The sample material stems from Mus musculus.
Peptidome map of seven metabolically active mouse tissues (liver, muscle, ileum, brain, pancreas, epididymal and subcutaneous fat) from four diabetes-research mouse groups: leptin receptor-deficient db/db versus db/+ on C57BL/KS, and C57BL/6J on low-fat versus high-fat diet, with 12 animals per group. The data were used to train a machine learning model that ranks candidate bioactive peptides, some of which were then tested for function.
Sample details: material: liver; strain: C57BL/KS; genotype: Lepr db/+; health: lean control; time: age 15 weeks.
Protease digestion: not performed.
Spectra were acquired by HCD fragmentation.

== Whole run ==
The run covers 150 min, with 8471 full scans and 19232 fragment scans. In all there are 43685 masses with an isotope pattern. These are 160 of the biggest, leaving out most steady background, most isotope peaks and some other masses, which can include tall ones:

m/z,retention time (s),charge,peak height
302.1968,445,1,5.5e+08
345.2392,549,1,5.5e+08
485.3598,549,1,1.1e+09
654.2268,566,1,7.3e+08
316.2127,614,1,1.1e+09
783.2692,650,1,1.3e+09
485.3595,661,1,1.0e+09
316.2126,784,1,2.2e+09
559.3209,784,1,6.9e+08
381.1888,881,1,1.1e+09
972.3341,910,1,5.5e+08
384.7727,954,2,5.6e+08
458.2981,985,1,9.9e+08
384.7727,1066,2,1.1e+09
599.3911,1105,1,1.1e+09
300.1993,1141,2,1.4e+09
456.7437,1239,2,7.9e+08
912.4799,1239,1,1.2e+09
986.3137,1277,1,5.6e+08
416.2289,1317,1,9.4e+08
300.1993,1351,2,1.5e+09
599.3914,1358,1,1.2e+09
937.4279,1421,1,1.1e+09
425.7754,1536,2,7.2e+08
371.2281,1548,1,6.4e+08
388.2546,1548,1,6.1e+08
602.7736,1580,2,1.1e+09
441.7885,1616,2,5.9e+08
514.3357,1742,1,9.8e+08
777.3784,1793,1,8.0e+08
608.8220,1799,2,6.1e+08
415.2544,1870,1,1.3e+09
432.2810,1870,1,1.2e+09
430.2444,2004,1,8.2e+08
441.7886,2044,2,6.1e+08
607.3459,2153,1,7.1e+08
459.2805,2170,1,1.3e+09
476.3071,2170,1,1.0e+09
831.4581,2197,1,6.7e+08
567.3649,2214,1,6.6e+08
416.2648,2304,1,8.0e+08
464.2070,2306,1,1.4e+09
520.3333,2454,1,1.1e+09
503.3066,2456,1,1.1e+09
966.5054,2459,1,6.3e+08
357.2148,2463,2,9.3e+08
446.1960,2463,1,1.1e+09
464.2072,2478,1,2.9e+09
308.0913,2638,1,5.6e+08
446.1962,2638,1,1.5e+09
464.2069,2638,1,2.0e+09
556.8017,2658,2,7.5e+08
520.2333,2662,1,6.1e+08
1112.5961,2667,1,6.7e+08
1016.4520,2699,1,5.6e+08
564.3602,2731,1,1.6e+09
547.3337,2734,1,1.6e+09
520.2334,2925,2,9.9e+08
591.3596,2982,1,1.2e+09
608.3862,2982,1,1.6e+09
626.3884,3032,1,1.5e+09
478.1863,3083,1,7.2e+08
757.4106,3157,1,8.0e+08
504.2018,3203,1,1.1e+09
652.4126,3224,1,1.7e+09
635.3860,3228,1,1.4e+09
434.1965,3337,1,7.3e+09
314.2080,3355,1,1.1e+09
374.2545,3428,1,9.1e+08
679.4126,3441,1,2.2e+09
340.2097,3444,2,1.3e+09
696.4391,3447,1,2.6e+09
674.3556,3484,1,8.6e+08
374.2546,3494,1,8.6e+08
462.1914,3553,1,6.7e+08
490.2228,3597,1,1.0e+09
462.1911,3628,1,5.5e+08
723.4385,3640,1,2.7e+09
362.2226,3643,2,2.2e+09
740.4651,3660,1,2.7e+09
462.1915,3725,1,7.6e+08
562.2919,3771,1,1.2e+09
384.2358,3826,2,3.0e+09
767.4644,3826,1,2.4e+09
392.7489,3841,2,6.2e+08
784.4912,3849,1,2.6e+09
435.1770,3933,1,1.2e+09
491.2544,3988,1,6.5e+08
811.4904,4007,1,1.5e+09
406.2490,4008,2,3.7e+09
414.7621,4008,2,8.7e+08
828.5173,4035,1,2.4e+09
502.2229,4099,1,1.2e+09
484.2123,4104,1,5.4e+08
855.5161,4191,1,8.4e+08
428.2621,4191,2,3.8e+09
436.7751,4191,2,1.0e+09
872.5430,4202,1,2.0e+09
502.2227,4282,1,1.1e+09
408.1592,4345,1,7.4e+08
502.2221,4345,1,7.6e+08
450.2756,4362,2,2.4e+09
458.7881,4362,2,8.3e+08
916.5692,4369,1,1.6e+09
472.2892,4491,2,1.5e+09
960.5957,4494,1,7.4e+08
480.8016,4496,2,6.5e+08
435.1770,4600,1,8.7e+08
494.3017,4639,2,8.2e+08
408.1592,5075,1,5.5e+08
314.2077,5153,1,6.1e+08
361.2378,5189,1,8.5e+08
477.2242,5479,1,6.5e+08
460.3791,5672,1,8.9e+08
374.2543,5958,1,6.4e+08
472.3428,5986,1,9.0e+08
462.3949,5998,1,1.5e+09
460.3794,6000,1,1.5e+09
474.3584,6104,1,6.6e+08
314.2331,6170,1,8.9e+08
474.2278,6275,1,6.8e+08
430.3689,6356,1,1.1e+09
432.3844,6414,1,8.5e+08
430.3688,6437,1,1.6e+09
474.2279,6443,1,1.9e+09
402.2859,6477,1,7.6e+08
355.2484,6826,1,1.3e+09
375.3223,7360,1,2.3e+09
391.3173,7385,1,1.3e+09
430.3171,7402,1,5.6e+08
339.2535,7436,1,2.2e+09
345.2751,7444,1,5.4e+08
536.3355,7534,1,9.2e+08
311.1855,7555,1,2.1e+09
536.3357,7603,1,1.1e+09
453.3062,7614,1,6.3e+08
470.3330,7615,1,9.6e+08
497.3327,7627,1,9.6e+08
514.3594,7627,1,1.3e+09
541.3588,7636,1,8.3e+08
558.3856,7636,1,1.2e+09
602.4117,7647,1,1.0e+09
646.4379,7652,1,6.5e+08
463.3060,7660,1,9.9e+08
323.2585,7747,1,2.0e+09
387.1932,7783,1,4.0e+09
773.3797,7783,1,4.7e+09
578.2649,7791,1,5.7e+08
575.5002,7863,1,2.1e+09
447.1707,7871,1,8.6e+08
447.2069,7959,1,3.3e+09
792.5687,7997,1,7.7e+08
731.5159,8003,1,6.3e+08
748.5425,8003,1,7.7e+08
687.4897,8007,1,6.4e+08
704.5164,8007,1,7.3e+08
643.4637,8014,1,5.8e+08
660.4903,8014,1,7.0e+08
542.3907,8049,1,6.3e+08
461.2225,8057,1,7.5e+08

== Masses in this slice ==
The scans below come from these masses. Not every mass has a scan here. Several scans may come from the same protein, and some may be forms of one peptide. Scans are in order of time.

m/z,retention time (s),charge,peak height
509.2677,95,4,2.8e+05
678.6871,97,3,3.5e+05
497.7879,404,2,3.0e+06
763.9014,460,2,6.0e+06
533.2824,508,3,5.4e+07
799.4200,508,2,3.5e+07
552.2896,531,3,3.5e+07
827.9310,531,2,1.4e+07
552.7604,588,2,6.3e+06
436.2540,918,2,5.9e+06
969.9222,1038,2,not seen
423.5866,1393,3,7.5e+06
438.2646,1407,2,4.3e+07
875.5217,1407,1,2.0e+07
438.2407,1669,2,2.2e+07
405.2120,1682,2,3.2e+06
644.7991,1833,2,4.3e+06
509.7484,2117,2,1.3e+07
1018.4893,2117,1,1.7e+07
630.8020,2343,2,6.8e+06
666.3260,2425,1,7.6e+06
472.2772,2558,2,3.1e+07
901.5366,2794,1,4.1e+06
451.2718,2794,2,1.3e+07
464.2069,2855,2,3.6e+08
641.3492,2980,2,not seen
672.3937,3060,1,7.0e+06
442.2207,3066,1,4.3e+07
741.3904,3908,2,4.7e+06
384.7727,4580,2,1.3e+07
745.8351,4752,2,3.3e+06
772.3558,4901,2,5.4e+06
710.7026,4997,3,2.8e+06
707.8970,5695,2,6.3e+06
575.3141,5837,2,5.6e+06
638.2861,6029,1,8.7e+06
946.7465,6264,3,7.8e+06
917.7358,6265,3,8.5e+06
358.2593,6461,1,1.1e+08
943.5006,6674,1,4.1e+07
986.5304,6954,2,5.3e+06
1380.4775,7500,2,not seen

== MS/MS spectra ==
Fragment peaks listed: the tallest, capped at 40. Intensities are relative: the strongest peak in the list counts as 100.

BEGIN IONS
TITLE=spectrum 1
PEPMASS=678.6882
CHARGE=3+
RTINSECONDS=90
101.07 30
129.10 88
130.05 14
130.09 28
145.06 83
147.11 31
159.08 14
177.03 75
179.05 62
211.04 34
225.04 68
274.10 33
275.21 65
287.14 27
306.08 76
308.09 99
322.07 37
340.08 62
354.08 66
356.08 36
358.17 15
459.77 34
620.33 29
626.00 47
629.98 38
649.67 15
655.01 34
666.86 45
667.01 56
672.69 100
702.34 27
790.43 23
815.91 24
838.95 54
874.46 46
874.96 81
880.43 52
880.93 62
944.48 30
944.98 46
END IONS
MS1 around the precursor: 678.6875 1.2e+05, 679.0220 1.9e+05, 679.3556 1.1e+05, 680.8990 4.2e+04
Leading candidate: ASQATKDGKNDKKEEEKK
Estimated confidence: 0.99
Ions assigned: immonium Q 101.07, y1-H2O 129.10, y1-NH3 130.09, y1 147.11, b2 159.08, y2 275.21, b3 287.14, b4 358.17, y7(2+) 459.77, y16(3+) 626.00, y17(3+) 655.01, y11(2+) 666.86, parent-H2O(3+) 672.69, b7 702.34, y6 790.43, b15(2+) 815.91, y14(2+) 838.95, y15(2+) 874.46, y15(2+) isotope 874.96, b16(2+) 880.43, b16(2+) isotope 880.93, b17(2+) 944.48, b17(2+) isotope 944.98

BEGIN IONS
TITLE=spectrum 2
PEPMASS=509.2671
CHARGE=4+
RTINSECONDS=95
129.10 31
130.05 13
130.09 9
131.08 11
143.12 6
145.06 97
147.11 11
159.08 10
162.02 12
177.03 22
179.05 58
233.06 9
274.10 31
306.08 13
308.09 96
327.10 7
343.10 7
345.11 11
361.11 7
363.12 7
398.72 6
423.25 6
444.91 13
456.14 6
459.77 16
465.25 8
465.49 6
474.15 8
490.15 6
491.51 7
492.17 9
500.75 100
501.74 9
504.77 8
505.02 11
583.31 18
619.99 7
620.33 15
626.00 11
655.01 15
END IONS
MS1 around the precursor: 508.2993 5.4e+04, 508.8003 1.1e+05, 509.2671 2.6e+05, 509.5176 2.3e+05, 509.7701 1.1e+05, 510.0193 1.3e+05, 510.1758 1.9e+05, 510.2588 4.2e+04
The same neutral mass as scan 1, at another charge and at about the same time. Shared peaks include scan 1's b2, y1, y7(2+), y16(3+) and y17(3+).
Leading candidate: ASQATKDGKNDKKEEEKK
Estimated confidence: 0.90
Ions assigned: y1-H2O 129.10, y1-NH3 130.09, a2 131.08, y1 147.11, b2 159.08, y11(3+) 444.91, y7(2+) 459.77, y17(4+) 491.51, parent-H2O(4+) 504.77, parent-NH3(4+) 505.02, y15(3+) 583.31, y16(3+) 626.00, y17(3+) 655.01

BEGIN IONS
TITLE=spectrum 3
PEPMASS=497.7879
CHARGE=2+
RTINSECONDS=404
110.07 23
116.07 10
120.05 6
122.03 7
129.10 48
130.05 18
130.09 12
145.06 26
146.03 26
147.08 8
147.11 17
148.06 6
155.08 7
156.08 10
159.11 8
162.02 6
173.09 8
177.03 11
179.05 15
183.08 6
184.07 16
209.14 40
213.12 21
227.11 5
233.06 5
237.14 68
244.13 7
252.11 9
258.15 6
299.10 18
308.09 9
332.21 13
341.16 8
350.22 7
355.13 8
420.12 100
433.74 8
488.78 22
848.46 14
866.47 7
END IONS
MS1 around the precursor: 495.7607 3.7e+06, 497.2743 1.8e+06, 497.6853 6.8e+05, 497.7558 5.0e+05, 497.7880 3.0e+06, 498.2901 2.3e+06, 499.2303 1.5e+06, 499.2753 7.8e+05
Leading candidate: SVRKFTEK
Estimated confidence: 0.60
Ions assigned: y1-H2O 129.10, y1-NH3 130.09, y1 147.11, a2 159.11, y2-H2O 258.15, parent-H2O(2+) 488.78, b7 848.46

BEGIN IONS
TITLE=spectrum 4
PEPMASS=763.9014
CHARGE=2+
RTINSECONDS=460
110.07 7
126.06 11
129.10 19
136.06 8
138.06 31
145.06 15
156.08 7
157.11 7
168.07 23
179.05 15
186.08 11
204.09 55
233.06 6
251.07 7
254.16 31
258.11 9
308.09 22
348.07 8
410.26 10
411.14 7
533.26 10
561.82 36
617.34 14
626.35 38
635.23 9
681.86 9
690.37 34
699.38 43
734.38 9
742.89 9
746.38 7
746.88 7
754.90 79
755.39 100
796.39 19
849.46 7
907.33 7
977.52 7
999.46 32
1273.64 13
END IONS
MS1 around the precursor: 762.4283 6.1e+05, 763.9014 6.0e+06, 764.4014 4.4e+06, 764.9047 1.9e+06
Leading candidate: RPREEVVQKEQE
Estimated confidence: 0.99
Ions assigned: b2 254.16, y2-H2O 258.11, b3 410.26, y4 533.26, b9(2+) 561.82, b10-H2O(2+) 617.34, b10(2+) 626.35, b11-NH3(2+) 681.86, b11(2+) 690.37, parent-H2O(2+) 754.90, parent-NH3(2+) 755.39, b7-NH3 849.46, b8-NH3 977.52, y10 1273.64

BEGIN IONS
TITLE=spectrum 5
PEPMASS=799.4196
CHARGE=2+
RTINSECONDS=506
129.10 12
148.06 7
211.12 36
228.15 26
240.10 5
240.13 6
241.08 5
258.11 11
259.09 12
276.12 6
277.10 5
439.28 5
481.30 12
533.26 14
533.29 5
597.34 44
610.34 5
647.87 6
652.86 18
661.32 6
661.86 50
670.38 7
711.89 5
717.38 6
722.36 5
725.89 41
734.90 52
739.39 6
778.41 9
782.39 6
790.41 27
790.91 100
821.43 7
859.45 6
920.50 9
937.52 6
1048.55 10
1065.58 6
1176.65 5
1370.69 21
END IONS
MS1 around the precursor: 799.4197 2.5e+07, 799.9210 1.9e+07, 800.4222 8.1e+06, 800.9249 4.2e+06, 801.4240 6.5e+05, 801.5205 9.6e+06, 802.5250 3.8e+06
Compared with scan 4, the neutral mass is about 71.04 Da heavier. Shared peaks include scan 4's y4. Moved by the same mass, divided by the ion's charge: that scan's b3 to 481.30 (b4 here), b9(2+) to 597.34 (b10(2+) here), b10(2+) to 661.86 (b11(2+) here), b11(2+) to 725.89 (b12(2+) here).
Leading candidate: ARPREEVVQKEQE
Estimated confidence: 0.99
Ions assigned: y1 148.06, b2-NH3 211.12, b2 228.15, y2-H2O 258.11, y2-NH3 259.09, y2 276.12, b4 481.30, y4 533.26, b9(2+) 533.29, b10(2+) 597.34, b5 610.34, b11-H2O(2+) 652.86, y5 661.32, b11(2+) 661.86, b12-NH3(2+) 717.38, b6-NH3 722.36, b12(2+) 725.89, b6 739.39, parent-H2O(2+) 790.41, parent-NH3(2+) 790.91, b7-NH3 821.43, y7 859.45, b8-NH3 920.50, b8 937.52, b9-NH3 1048.55, b9 1065.58, b10-NH3 1176.65, y11 1370.69

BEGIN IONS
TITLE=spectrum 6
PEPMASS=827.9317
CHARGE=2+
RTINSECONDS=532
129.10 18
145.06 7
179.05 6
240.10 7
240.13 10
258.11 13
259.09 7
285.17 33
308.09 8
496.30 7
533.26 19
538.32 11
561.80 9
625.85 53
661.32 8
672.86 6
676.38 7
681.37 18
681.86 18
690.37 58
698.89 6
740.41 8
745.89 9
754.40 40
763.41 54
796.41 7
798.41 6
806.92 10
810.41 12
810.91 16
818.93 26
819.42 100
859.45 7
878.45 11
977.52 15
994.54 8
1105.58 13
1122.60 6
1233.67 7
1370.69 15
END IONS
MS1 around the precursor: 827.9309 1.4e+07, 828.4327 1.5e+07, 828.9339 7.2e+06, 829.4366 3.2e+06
Against scan 5, the neutral mass is about 57.02 Da heavier. Recurring here: that scan's y4, y5, y7 and y11. Moved by the same mass: scan 5's b2 to 285.17 (b3 here), b4 to 538.32 (b5 here), b6 to 796.41 (b7 here), b8 to 994.54 (b9 here), b9 to 1122.60 (b10 here).
Leading candidate: GARPREEVVQKEQE
Estimated confidence: 0.99
Ions assigned: y2-H2O 258.11, y2-NH3 259.09, b3 285.17, y4 533.26, b5 538.32, b10(2+) 561.80, b11(2+) 625.85, y5 661.32, b12-H2O(2+) 681.37, b12-NH3(2+) 681.86, b12(2+) 690.37, b13-NH3(2+) 745.89, b13(2+) 754.40, b7 796.41, parent-H2O(2+) 818.93, parent-NH3(2+) 819.42, y7 859.45, b8-NH3 878.45, b9-NH3 977.52, b9 994.54, b10-NH3 1105.58, b10 1122.60, b11-NH3 1233.67, y11 1370.69

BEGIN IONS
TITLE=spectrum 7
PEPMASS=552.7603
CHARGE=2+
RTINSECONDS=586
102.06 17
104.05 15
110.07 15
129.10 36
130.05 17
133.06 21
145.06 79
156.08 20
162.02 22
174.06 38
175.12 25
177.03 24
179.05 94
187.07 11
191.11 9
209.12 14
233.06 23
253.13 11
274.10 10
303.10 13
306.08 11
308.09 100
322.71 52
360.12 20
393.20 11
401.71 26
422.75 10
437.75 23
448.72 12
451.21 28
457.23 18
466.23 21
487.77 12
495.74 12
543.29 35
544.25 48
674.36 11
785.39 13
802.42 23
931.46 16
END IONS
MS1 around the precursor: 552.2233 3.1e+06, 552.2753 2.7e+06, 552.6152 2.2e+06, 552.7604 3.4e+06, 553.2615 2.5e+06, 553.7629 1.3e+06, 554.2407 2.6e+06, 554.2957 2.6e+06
Leading candidate: (+42.01)-MEGAKRADAN
Estimated confidence: 0.99
Ions assigned: immonium E 102.06, immonium M 104.05, y1 133.06, b1 174.06, y2-NH3 187.07, b2 303.10, b3 360.12, y8-NH3(2+) 393.20, y8(2+) 401.71, b8(2+) 451.21, y9-H2O(2+) 457.23, y9(2+) 466.23, parent-NH3(2+) 544.25, y6 674.36, y8-NH3 785.39, y8 802.42, y9 931.46

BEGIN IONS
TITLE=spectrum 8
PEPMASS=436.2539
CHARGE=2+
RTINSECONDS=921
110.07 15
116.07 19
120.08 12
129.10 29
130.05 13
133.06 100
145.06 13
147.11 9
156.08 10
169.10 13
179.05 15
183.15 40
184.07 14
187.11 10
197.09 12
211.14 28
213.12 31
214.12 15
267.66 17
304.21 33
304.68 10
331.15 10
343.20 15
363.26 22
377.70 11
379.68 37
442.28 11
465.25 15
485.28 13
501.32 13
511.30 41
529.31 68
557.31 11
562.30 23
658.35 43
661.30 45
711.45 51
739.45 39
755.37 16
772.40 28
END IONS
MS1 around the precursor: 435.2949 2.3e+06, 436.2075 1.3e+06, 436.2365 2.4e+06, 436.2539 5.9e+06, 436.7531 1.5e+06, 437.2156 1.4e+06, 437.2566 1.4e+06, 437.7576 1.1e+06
Leading candidate: unassigned

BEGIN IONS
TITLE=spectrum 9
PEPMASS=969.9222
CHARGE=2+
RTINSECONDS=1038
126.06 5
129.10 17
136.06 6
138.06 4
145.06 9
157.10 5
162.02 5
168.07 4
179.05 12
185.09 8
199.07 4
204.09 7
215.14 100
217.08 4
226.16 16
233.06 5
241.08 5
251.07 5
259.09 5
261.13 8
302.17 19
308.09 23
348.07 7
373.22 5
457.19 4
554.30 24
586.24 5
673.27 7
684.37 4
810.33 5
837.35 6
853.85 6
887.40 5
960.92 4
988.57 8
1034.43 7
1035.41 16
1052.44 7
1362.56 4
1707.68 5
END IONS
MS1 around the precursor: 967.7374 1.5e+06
Leading candidate: QSPQQHSSGDPTEEESPV
Estimated confidence: 0.60
Ions assigned: internal-SG 145.06, internal-SP-CO 157.10, internal-SP 185.09, b2-NH3 199.07, y2 215.14, internal-ES 217.08, internal-EE-H2O 241.08, internal-EE 259.09, y3 302.17, internal-PTEE 457.19, internal-PTEEE 586.24, internal-PTEEES 673.27, b15-H2O(2+) 810.33, b16-H2O(2+) 853.85, y8 887.40, parent-H2O(2+) 960.92, b10-H2O 1034.43, b10-NH3 1035.41, b10 1052.44, b13-NH3 1362.56, b16-NH3 1707.68

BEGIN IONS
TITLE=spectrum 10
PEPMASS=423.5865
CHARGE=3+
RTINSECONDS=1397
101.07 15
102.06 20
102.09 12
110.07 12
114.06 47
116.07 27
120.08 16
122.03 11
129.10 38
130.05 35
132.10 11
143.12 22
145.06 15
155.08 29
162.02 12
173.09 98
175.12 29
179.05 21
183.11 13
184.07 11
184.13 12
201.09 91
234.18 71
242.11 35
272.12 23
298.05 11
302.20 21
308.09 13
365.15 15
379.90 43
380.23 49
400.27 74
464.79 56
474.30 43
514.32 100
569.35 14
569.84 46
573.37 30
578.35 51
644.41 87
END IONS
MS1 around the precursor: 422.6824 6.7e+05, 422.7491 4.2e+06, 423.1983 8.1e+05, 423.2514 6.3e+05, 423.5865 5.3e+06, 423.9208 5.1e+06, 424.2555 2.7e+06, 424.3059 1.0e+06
Leading candidate: (+42.01)-AQVEKRGGLLR
Estimated confidence: 0.99
Ions assigned: immonium Q 101.07, immonium E 102.06, b1 114.06, y1 175.12, b2 242.11, y7(2+) 400.27, y8(2+) 464.79, y9(2+) 514.32, y10-H2O(2+) 569.35, y10-NH3(2+) 569.84, y10(2+) 578.35

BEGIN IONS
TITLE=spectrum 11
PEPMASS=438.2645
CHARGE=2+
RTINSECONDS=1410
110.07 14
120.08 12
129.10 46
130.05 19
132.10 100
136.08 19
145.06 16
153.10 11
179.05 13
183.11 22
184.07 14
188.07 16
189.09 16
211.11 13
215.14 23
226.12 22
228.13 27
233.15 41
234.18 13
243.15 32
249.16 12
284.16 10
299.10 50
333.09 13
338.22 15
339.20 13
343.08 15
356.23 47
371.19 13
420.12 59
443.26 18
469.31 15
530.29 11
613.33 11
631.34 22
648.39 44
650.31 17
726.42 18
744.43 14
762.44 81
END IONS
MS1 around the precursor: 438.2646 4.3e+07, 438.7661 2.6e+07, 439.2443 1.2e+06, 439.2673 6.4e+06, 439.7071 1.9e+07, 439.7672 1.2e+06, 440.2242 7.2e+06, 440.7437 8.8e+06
Leading candidate: INKISSTL
Estimated confidence: 0.95
Ions assigned: y1 132.10, internal-ST 189.09, b2-NH3 211.11, y2-H2O 215.14, b2 228.13, y2 233.15, internal-NK 243.15, b3-H2O 338.22, b3-NH3 339.20, b3 356.23, internal-NKIS 443.26, b4 469.31, y6 648.39, b7-H2O 726.42, b7 744.43, y7 762.44

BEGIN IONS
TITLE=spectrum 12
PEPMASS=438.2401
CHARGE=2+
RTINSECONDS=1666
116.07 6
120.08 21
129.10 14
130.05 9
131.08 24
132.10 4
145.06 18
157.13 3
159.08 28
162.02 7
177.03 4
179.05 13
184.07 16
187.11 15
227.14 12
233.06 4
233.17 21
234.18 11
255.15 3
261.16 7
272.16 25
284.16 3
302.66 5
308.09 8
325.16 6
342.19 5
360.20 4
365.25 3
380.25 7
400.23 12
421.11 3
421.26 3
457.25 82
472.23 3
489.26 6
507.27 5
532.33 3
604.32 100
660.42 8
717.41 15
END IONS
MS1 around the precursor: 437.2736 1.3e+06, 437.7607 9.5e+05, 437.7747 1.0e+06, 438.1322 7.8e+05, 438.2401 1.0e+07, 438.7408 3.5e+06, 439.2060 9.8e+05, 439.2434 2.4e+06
Leading candidate: SAIFGGARP
Estimated confidence: 0.95
Ions assigned: y1 116.07, immonium F 120.08, a2 131.08, b2 159.08, internal-IF-CO 233.17, y2-NH3 255.15, internal-IF 261.16, b3 272.16, y6(2+) 302.66, internal-GGAR 342.19, y4 400.23, y5 457.25, y6 604.32, y7 717.41

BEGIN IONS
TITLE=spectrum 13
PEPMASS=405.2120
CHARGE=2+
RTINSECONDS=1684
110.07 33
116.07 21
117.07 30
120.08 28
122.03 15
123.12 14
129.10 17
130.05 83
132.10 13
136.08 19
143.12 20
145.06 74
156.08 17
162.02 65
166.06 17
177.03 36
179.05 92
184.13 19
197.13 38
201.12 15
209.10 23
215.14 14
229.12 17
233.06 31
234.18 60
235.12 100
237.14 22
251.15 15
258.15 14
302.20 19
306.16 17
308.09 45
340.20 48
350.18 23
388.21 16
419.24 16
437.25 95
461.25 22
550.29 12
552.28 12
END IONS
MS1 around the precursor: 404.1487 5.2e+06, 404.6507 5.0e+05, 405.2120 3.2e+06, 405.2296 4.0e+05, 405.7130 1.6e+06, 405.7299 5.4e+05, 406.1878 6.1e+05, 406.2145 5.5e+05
Leading candidate: SGLDPHAL
Estimated confidence: 0.99
Ions assigned: immonium H 110.07, a2 117.07, y1 132.10, b2 145.06, b3 258.15, internal-PHA 306.16, y3 340.20, y4-H2O 419.24, y4 437.25, y5 552.28

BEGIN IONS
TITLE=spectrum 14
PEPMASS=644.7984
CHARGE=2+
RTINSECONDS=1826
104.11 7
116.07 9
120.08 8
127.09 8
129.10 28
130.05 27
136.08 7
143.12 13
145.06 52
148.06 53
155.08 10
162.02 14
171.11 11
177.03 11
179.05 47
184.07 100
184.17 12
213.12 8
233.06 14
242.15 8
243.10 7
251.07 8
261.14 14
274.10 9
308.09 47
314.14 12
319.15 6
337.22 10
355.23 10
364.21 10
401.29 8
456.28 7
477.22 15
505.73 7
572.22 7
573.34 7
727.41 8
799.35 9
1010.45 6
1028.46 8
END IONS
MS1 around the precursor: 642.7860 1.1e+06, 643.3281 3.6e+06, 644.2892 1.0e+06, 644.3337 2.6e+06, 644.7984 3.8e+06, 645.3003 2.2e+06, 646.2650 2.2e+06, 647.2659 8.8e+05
Leading candidate: VPTDEEQATGLE
Estimated confidence: 0.85
Ions assigned: y1-H2O 130.05, y1 148.06, y2 261.14, b7 799.35, b10-H2O 1010.45, b10 1028.46

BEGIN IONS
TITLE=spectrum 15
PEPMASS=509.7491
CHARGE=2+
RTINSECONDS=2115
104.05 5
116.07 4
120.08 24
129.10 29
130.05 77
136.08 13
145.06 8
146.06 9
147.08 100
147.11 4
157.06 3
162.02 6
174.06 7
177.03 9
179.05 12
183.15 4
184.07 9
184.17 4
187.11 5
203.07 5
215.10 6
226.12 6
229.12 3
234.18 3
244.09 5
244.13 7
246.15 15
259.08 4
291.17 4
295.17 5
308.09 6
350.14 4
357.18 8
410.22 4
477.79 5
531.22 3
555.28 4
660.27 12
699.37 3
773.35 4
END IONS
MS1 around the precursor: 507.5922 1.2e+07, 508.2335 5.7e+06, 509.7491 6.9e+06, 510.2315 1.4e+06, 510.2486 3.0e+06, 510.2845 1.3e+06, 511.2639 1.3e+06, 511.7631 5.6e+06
Leading candidate: (+42.01)-MDKNELVQ
Estimated confidence: 0.90
Ions assigned: immonium M 104.05, y1-NH3 130.05, a1 146.06, y1 147.08, b1 174.06, y2-NH3 229.12, internal-NE 244.09, internal-DK 244.13, y2 246.15, internal-NEL 357.18, b4 531.22, b5 660.27, b6 773.35

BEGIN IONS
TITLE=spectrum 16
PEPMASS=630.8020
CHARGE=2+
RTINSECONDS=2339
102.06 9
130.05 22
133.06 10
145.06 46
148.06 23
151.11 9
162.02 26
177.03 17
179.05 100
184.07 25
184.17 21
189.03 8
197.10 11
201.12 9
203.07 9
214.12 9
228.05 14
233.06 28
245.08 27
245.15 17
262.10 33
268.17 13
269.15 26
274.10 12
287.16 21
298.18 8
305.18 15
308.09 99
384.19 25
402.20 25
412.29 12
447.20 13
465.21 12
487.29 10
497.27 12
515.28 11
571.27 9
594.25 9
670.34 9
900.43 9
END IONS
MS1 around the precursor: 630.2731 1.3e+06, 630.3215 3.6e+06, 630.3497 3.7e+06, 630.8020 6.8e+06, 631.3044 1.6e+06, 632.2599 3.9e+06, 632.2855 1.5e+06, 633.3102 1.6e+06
Leading candidate: SPLSGEVTEVNE
Estimated confidence: 0.99
Ions assigned: immonium E 102.06, y1-H2O 130.05, y1 148.06, y2-NH3 245.08, y2 262.10, b3 298.18, b6 571.27, b7 670.34, b9 900.43

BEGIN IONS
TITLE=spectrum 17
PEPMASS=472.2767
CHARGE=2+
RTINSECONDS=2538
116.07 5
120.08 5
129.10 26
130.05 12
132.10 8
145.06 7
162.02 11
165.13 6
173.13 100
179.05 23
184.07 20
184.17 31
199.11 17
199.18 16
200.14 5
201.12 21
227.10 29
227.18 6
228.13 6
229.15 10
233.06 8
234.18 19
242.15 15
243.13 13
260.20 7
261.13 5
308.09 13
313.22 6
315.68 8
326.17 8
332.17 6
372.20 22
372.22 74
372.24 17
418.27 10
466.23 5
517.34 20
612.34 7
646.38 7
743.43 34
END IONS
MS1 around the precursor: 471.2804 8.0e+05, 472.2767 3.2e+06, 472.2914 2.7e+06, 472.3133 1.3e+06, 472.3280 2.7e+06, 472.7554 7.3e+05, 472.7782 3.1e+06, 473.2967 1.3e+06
Leading candidate: SLPEVGTKL
Estimated confidence: 0.98
Ions assigned: y1 132.10, a2 173.13, internal-PE-CO 199.11, b2 201.12, internal-PE 227.10, y2 260.20, internal-PEV 326.17, y7(2+) 372.22, y4 418.27, y5 517.34, internal-PEVGTK 612.34, y6 646.38, y7 743.43

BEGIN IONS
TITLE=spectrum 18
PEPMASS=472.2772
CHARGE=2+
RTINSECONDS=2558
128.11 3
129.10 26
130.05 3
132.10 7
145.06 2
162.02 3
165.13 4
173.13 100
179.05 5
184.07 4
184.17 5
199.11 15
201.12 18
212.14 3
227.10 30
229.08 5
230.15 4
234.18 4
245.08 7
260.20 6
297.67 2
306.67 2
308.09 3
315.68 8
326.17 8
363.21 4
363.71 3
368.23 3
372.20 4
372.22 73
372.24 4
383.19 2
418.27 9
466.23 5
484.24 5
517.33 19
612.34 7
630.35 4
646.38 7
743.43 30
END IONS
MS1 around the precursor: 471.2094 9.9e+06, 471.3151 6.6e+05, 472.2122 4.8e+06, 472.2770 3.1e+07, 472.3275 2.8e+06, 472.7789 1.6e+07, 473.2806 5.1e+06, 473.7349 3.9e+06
Same precursor as scan 17 and at about the same time. The peaks in common include that scan's b2, y1, y2, y4, y5, y6, y7 and y7(2+).
Leading candidate: SLPEVGTKL
Estimated confidence: 0.95
Ions assigned: y1 132.10, a2 173.13, internal-PE-CO 199.11, b2 201.12, internal-TK-H2O 212.14, internal-PE 227.10, internal-TK 230.15, y2 260.20, internal-PEV 326.17, y7-H2O(2+) 363.21, y7-NH3(2+) 363.71, y7(2+) 372.22, internal-PEVG 383.19, y4 418.27, internal-PEVGT 484.24, y5 517.33, internal-PEVGTK 612.34, y6 646.38, y7 743.43

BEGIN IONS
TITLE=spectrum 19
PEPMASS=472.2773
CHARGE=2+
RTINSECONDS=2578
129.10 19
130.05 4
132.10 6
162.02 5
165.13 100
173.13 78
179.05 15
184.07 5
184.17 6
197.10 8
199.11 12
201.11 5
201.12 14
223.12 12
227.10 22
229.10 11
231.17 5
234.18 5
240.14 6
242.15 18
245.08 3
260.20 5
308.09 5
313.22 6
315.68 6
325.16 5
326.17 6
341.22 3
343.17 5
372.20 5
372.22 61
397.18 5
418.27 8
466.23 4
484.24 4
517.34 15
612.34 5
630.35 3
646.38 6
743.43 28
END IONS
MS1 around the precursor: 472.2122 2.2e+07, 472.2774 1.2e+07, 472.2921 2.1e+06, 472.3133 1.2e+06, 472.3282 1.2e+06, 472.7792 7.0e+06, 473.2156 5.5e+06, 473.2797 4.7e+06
Same precursor as scan 18 and at about the same time. The peaks in common include that scan's b2, y1, y2, y4, y5, y6, y7 and y7(2+).
Leading candidate: SLPEVGTKL
Estimated confidence: 0.98
Ions assigned: y1 132.10, a2 173.13, internal-PE-CO 199.11, b2 201.12, internal-PE 227.10, y2 260.20, internal-PEV 326.17, y7(2+) 372.22, y4 418.27, internal-PEVGT 484.24, y5 517.34, internal-PEVGTK 612.34, y6 646.38, y7 743.43

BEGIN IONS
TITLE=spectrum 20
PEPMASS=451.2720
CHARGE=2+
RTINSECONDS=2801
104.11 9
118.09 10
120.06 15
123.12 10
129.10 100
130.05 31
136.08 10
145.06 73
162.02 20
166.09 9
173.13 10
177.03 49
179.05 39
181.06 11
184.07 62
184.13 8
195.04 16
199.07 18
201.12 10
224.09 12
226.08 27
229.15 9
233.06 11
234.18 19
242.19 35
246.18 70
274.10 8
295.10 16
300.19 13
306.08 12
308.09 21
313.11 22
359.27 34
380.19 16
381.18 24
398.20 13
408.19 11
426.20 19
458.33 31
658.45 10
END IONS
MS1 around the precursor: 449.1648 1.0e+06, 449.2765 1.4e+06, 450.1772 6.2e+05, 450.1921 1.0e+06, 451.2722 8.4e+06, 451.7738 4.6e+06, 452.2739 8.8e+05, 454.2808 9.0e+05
Leading candidate: ENSLVLKV
Estimated confidence: 0.99
Ions assigned: y1 118.09, b2-H2O 226.08, y2-NH3 229.15, y2 246.18, internal-SLV 300.19, b3-H2O 313.11, y3 359.27, b4-H2O 426.20, y4 458.33, y6 658.45

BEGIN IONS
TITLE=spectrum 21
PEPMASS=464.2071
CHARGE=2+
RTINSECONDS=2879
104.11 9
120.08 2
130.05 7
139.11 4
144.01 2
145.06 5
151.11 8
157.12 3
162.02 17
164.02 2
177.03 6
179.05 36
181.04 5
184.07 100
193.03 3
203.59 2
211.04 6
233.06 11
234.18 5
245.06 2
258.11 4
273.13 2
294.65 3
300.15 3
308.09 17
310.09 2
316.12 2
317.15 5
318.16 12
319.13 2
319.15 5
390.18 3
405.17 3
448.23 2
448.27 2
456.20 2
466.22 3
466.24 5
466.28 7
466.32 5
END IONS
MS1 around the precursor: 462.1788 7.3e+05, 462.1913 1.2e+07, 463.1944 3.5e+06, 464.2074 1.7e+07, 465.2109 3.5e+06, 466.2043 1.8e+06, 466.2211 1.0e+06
Leading candidate: not identified

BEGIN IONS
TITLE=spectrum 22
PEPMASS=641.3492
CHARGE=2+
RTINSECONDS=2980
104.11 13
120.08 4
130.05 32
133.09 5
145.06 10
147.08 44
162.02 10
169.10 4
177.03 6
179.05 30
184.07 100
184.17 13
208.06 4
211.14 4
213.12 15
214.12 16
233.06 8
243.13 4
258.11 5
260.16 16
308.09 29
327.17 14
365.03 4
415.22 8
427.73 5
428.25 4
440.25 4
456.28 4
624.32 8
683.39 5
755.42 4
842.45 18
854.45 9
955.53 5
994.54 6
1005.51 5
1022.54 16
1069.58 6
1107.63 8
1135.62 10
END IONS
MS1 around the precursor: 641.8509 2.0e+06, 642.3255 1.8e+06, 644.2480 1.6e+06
Leading candidate: (+42.01)-AVNLSRNGPALQ
Estimated confidence: 0.99
Ions assigned: y1-NH3 130.05, y1 147.08, internal-PA 169.10, b2 213.12, internal-VN 214.12, y2-NH3 243.13, y2 260.16, b3 327.17, b8(2+) 427.73, y4 428.25, b4 440.25, b6 683.39, y7 755.42, y8 842.45, b8 854.45, y9 955.53, a10 994.54, b10-NH3 1005.51, b10 1022.54, y10 1069.58, a11 1107.63, b11 1135.62

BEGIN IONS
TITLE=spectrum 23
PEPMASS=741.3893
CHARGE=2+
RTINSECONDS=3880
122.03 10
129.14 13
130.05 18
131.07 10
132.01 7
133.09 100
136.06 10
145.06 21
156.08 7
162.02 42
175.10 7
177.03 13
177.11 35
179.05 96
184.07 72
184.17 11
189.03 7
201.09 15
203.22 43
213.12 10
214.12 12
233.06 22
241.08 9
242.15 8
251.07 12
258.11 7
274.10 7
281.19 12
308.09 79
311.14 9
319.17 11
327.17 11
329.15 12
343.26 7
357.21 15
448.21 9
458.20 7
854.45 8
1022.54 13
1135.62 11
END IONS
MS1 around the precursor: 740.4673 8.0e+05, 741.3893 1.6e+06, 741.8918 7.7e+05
Against scan 22, the neutral mass is about 200.08 Da heavier. Shared peaks include scan 22's b2, b3, b8, b10 and b11.
Leading candidate: (+42.01)-AVNLSRNGPALQEA
Estimated confidence: 0.90
Ions assigned: y2-H2O 201.09, b2 213.12, b3 327.17, y3-H2O 329.15, b8 854.45, b10 1022.54, b11 1135.62

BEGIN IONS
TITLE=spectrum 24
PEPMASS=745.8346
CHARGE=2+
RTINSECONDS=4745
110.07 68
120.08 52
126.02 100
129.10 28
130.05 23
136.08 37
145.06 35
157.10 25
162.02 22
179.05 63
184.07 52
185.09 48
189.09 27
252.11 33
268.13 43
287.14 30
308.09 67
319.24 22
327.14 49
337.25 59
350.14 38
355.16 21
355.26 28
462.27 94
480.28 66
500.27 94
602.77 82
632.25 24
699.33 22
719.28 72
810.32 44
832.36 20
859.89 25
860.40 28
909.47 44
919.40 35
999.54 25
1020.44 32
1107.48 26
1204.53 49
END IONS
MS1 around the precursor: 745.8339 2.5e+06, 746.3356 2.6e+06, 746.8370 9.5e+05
Leading candidate: (+42.01)-MLPSTSLSSSMHGN
Estimated confidence: 0.99
Ions assigned: immonium H 110.07, b2 287.14, y3 327.14, y12(2+) 602.77, y6 632.25, y7 719.28, y8 832.36, y9 919.40, y10 1020.44, y11 1107.48, y12 1204.53

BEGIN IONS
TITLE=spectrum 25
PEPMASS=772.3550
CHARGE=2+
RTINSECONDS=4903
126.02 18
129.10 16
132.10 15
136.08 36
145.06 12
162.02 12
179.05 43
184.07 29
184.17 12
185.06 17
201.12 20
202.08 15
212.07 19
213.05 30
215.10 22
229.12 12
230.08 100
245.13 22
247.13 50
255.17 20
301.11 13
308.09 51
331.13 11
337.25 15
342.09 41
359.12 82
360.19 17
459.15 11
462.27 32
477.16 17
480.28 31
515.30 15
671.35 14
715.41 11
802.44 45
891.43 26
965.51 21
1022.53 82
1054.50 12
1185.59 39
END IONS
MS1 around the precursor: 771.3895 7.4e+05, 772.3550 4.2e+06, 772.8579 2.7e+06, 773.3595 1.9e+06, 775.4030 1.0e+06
Leading candidate: DNEYGYSNRVVDL
Estimated confidence: 0.99
Ions assigned: y1 132.10, immonium Y 136.08, a2 202.08, b2-H2O 212.07, b2-NH3 213.05, internal-VD 215.10, y2-H2O 229.12, b2 230.08, y2 247.13, a3 331.13, b3-NH3 342.09, b3 359.12, y6 715.41, y7 802.44, y8 965.51, y9 1022.53, y10 1185.59

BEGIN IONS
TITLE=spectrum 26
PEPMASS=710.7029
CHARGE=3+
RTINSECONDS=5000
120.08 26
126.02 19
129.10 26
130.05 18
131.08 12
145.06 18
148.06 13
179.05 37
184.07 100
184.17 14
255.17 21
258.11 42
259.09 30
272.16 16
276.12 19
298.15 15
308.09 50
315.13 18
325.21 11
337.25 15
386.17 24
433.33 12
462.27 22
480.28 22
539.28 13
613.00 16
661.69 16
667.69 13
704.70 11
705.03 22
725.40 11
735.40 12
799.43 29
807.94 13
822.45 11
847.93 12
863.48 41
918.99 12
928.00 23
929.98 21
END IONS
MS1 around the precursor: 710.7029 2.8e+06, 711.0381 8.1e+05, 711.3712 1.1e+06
Against scan 6, the neutral mass is about 475.24 Da heavier. Shifted by that mass, divided by the ion's charge: scan 6's b10(2+) to 799.43 (b15(2+) here), b11(2+) to 863.48 (b16(2+) here), b12(2+) to 928.00 (b17(2+) here).
Leading candidate: SAIFGGARPREEVVQKEQE
Estimated confidence: 0.90
Ions assigned: immonium F 120.08, y1-H2O 130.05, a2 131.08, y1 148.06, y2-H2O 258.11, y2-NH3 259.09, b3 272.16, y2 276.12, parent-H2O(3+) 704.70, parent-NH3(3+) 705.03, b14(2+) 735.40, b15(2+) 799.43, y15-NH3(2+) 847.93, b16(2+) 863.48, b17-H2O(2+) 918.99, b17(2+) 928.00, y16(2+) 929.98

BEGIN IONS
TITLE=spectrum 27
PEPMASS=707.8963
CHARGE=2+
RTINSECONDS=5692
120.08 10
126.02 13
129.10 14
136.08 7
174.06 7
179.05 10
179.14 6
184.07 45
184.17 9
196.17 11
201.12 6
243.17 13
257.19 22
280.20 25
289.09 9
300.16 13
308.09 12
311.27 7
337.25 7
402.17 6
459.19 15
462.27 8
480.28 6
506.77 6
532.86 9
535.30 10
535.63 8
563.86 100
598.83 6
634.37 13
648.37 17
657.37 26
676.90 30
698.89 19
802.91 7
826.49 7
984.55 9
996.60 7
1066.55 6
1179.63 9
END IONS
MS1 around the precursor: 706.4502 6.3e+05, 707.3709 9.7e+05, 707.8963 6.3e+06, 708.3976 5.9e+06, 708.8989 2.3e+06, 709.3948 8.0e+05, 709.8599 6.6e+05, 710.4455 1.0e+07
Leading candidate: (+42.01)-MDLGLAGRRALVT
Estimated confidence: 0.99
Ions assigned: b1 174.06, y2-H2O 201.12, b2 289.09, b3 402.17, b4 459.19, b9(2+) 506.77, y11(2+) 563.86, b11(2+) 598.83, b12(2+) 648.37, parent-H2O(2+) 698.89, y8-NH3 826.49, y10-NH3 996.60, b10-NH3 1066.55, b11-NH3 1179.63

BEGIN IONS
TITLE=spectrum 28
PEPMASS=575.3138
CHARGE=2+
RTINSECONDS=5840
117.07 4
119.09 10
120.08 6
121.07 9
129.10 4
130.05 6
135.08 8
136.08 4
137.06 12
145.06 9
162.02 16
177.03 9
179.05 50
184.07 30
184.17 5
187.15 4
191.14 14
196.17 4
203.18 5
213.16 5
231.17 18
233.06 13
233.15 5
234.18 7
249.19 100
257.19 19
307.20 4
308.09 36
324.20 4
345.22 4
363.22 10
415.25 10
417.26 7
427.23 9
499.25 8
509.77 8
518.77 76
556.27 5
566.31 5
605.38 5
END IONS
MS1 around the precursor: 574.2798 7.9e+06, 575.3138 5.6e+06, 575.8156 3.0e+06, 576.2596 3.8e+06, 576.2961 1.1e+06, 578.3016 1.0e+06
Leading candidate: (+42.01)-SGCRVFIGRL
Estimated confidence: 0.90
Ions assigned: immonium F 120.08, b1 130.05, y3 345.22, b9(2+) 509.77, parent-H2O(2+) 566.31, y5 605.38

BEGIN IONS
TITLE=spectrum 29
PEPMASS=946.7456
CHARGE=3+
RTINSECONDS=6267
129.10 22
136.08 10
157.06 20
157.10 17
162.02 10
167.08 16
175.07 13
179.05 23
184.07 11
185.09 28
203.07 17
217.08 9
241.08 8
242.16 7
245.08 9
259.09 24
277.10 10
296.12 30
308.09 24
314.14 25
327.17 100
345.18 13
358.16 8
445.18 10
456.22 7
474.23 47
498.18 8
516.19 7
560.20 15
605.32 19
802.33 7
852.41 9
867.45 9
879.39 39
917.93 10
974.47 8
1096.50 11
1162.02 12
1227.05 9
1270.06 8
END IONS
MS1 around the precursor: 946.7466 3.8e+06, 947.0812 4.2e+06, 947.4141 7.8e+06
Leading candidate: SDPSEMDELMSEEAYEKYVKSIEE
Estimated confidence: 0.90
Ions assigned: immonium Y 136.08, a2 175.07, b2 203.07, y2-H2O 259.09, y2 277.10, internal-PSE-H2O 296.12, internal-PSE 314.14, internal-DEL 358.16, internal-PSEM 445.18, b5-H2O 498.18, b5 516.19, internal-PSEMD 560.20, y5 605.32, y14(2+) 852.41, y7 867.45, y22(3+) 879.39, y15(2+) 917.93, y16(2+) 974.47, y18(2+) 1096.50, y19(2+) 1162.02, y21(2+) 1270.06

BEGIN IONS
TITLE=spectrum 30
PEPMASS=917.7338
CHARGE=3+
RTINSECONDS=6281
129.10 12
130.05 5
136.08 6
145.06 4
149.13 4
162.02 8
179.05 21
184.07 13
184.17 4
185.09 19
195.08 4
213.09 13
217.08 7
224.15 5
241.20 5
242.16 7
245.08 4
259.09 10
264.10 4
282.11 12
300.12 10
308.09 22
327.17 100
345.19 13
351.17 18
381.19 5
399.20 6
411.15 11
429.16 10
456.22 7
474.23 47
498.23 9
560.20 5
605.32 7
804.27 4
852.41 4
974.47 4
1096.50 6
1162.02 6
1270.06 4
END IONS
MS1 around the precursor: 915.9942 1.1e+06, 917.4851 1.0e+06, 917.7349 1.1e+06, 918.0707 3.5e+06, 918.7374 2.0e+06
Relative to scan 29, the neutral mass is about 87.04 Da lighter. Recurring here: that scan's y5, y14(2+), y16(2+), y18(2+), y19(2+) and y21(2+). Shifted by that mass: scan 29's b5 to 429.16 (b4 here).
Leading candidate: DPSEMDELMSEEAYEKYVKSIEE
Estimated confidence: 0.90
Ions assigned: y1-H2O 130.05, immonium Y 136.08, a2 185.09, b2-H2O 195.08, b2 213.09, y2-H2O 259.09, b3-H2O 282.11, b3 300.12, b4-H2O 411.15, b4 429.16, b5 560.20, y5 605.32, b7 804.27, y14(2+) 852.41, y16(2+) 974.47, y18(2+) 1096.50, y19(2+) 1162.02, y21(2+) 1270.06

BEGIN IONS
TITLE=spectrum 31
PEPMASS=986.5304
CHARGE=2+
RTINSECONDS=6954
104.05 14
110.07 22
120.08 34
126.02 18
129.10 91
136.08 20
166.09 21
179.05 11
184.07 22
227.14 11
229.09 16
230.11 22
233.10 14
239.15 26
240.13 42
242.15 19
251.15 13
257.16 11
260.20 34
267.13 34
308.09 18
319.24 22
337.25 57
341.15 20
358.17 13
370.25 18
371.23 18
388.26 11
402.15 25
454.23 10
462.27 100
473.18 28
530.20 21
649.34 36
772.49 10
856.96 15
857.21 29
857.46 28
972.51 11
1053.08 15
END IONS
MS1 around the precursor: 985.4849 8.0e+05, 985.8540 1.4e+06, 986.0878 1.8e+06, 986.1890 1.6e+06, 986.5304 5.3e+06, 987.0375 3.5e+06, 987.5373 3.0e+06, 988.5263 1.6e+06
Leading candidate: (+42.01)-MNNAGLNSEKVSALIQKL
Estimated confidence: 0.90
Ions assigned: immonium M 104.05, y2 260.20, y3-H2O 370.25, y3-NH3 371.23, y3 388.26, b3 402.15, b4 473.18, b5 530.20, y7 772.49

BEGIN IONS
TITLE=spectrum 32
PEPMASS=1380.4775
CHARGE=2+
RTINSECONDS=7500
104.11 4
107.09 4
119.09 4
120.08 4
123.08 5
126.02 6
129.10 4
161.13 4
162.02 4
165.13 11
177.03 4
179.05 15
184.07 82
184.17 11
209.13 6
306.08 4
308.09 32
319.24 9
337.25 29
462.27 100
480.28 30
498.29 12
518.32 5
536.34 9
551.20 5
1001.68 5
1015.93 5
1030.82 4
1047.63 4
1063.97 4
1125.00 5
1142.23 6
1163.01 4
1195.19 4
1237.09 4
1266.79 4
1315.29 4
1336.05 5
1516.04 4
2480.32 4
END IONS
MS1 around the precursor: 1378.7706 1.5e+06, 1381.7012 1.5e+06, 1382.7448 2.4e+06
Leading candidate: unknown

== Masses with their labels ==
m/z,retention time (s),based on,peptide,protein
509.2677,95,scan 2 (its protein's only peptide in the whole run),ASQATKDGKNDKKEEEKK,Psmd4 (rests on one peptide)
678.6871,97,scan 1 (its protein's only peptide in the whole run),ASQATKDGKNDKKEEEKK,Psmd4 (rests on one peptide)
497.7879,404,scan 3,SVRKFTEK (uncertain),"Gcsh, if the peptide is right"
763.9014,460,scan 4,RPREEVVQKEQE,Eif4h
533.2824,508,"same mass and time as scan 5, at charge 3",ARPREEVVQKEQE,Eif4h
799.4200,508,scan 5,ARPREEVVQKEQE,Eif4h
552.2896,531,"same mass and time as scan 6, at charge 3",GARPREEVVQKEQE,Eif4h
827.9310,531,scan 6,GARPREEVVQKEQE,Eif4h
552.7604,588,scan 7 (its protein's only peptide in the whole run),(+42.01)-MEGAKRADAN,Exosc5 (rests on one peptide)
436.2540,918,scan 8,no label,-
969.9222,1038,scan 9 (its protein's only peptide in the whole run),QSPQQHSSGDPTEEESPV (uncertain),"Slc16a1, if the peptide is right (rests on one peptide)"
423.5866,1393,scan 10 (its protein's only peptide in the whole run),(+42.01)-AQVEKRGGLLR,Armh3 (rests on one peptide)
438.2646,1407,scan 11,INKISSTL,Krtcap2
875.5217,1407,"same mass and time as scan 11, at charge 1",INKISSTL,Krtcap2
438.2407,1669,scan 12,SAIFGGARP,Eif4h
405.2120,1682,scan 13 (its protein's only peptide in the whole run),SGLDPHAL,Csad (rests on one peptide)
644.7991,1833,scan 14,VPTDEEQATGLE,Cox5b
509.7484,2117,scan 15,(+42.01)-MDKNELVQ,Ywhaz
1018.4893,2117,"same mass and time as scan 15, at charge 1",(+42.01)-MDKNELVQ,Ywhaz
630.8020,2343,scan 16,SPLSGEVTEVNE,Gcsh
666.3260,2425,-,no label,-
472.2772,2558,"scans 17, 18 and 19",SLPEVGTKL,Gcsh
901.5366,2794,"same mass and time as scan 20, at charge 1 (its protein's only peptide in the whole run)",ENSLVLKV,Mup17 (rests on one peptide)
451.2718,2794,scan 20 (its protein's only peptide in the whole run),ENSLVLKV,Mup17 (rests on one peptide)
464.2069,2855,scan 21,no label,-
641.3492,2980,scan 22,(+42.01)-AVNLSRNGPALQ,Dbnl
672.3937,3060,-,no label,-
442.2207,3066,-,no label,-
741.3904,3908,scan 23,(+42.01)-AVNLSRNGPALQEA,Dbnl
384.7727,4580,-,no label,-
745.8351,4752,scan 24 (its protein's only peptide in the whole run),(+42.01)-MLPSTSLSSSMHGN,Unc50 (rests on one peptide)
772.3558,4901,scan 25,DNEYGYSNRVVDL,Gapdh (or a close relative)
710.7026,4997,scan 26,SAIFGGARPREEVVQKEQE,Eif4h
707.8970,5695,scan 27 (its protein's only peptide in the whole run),(+42.01)-MDLGLAGRRALVT,Dcxr (rests on one peptide)
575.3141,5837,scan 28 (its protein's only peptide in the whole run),(+42.01)-SGCRVFIGRL,Srsf5 (rests on one peptide)
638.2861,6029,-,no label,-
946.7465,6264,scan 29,SDPSEMDELMSEEAYEKYVKSIEE,Gcsh
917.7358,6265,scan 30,DPSEMDELMSEEAYEKYVKSIEE,Gcsh
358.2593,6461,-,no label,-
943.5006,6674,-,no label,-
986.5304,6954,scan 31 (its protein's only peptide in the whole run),(+42.01)-MNNAGLNSEKVSALIQKL,Blmh (rests on one peptide)
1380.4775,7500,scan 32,no label,-

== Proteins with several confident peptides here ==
- Scans 4, 5, 6, 12 and 26: 5 peptides of Eukaryotic translation initiation factor 4H (Eif4h, Q9WUK2). These scans cover residues 230-248 of its 248 residues.
- Scans 16, 17, 18, 19, 29 and 30: 4 peptides of Glycine cleavage system H protein, mitochondrial (Gcsh, Q91WK5). These scans cover residues 83-91, 111-122 and 147-170 of its 170 residues. Scan 3 may belong here too.
- Scans 22 and 23: 2 peptides of Drebrin-like protein (Dbnl, Q62418). These scans cover residues 2-15 of its 436 residues.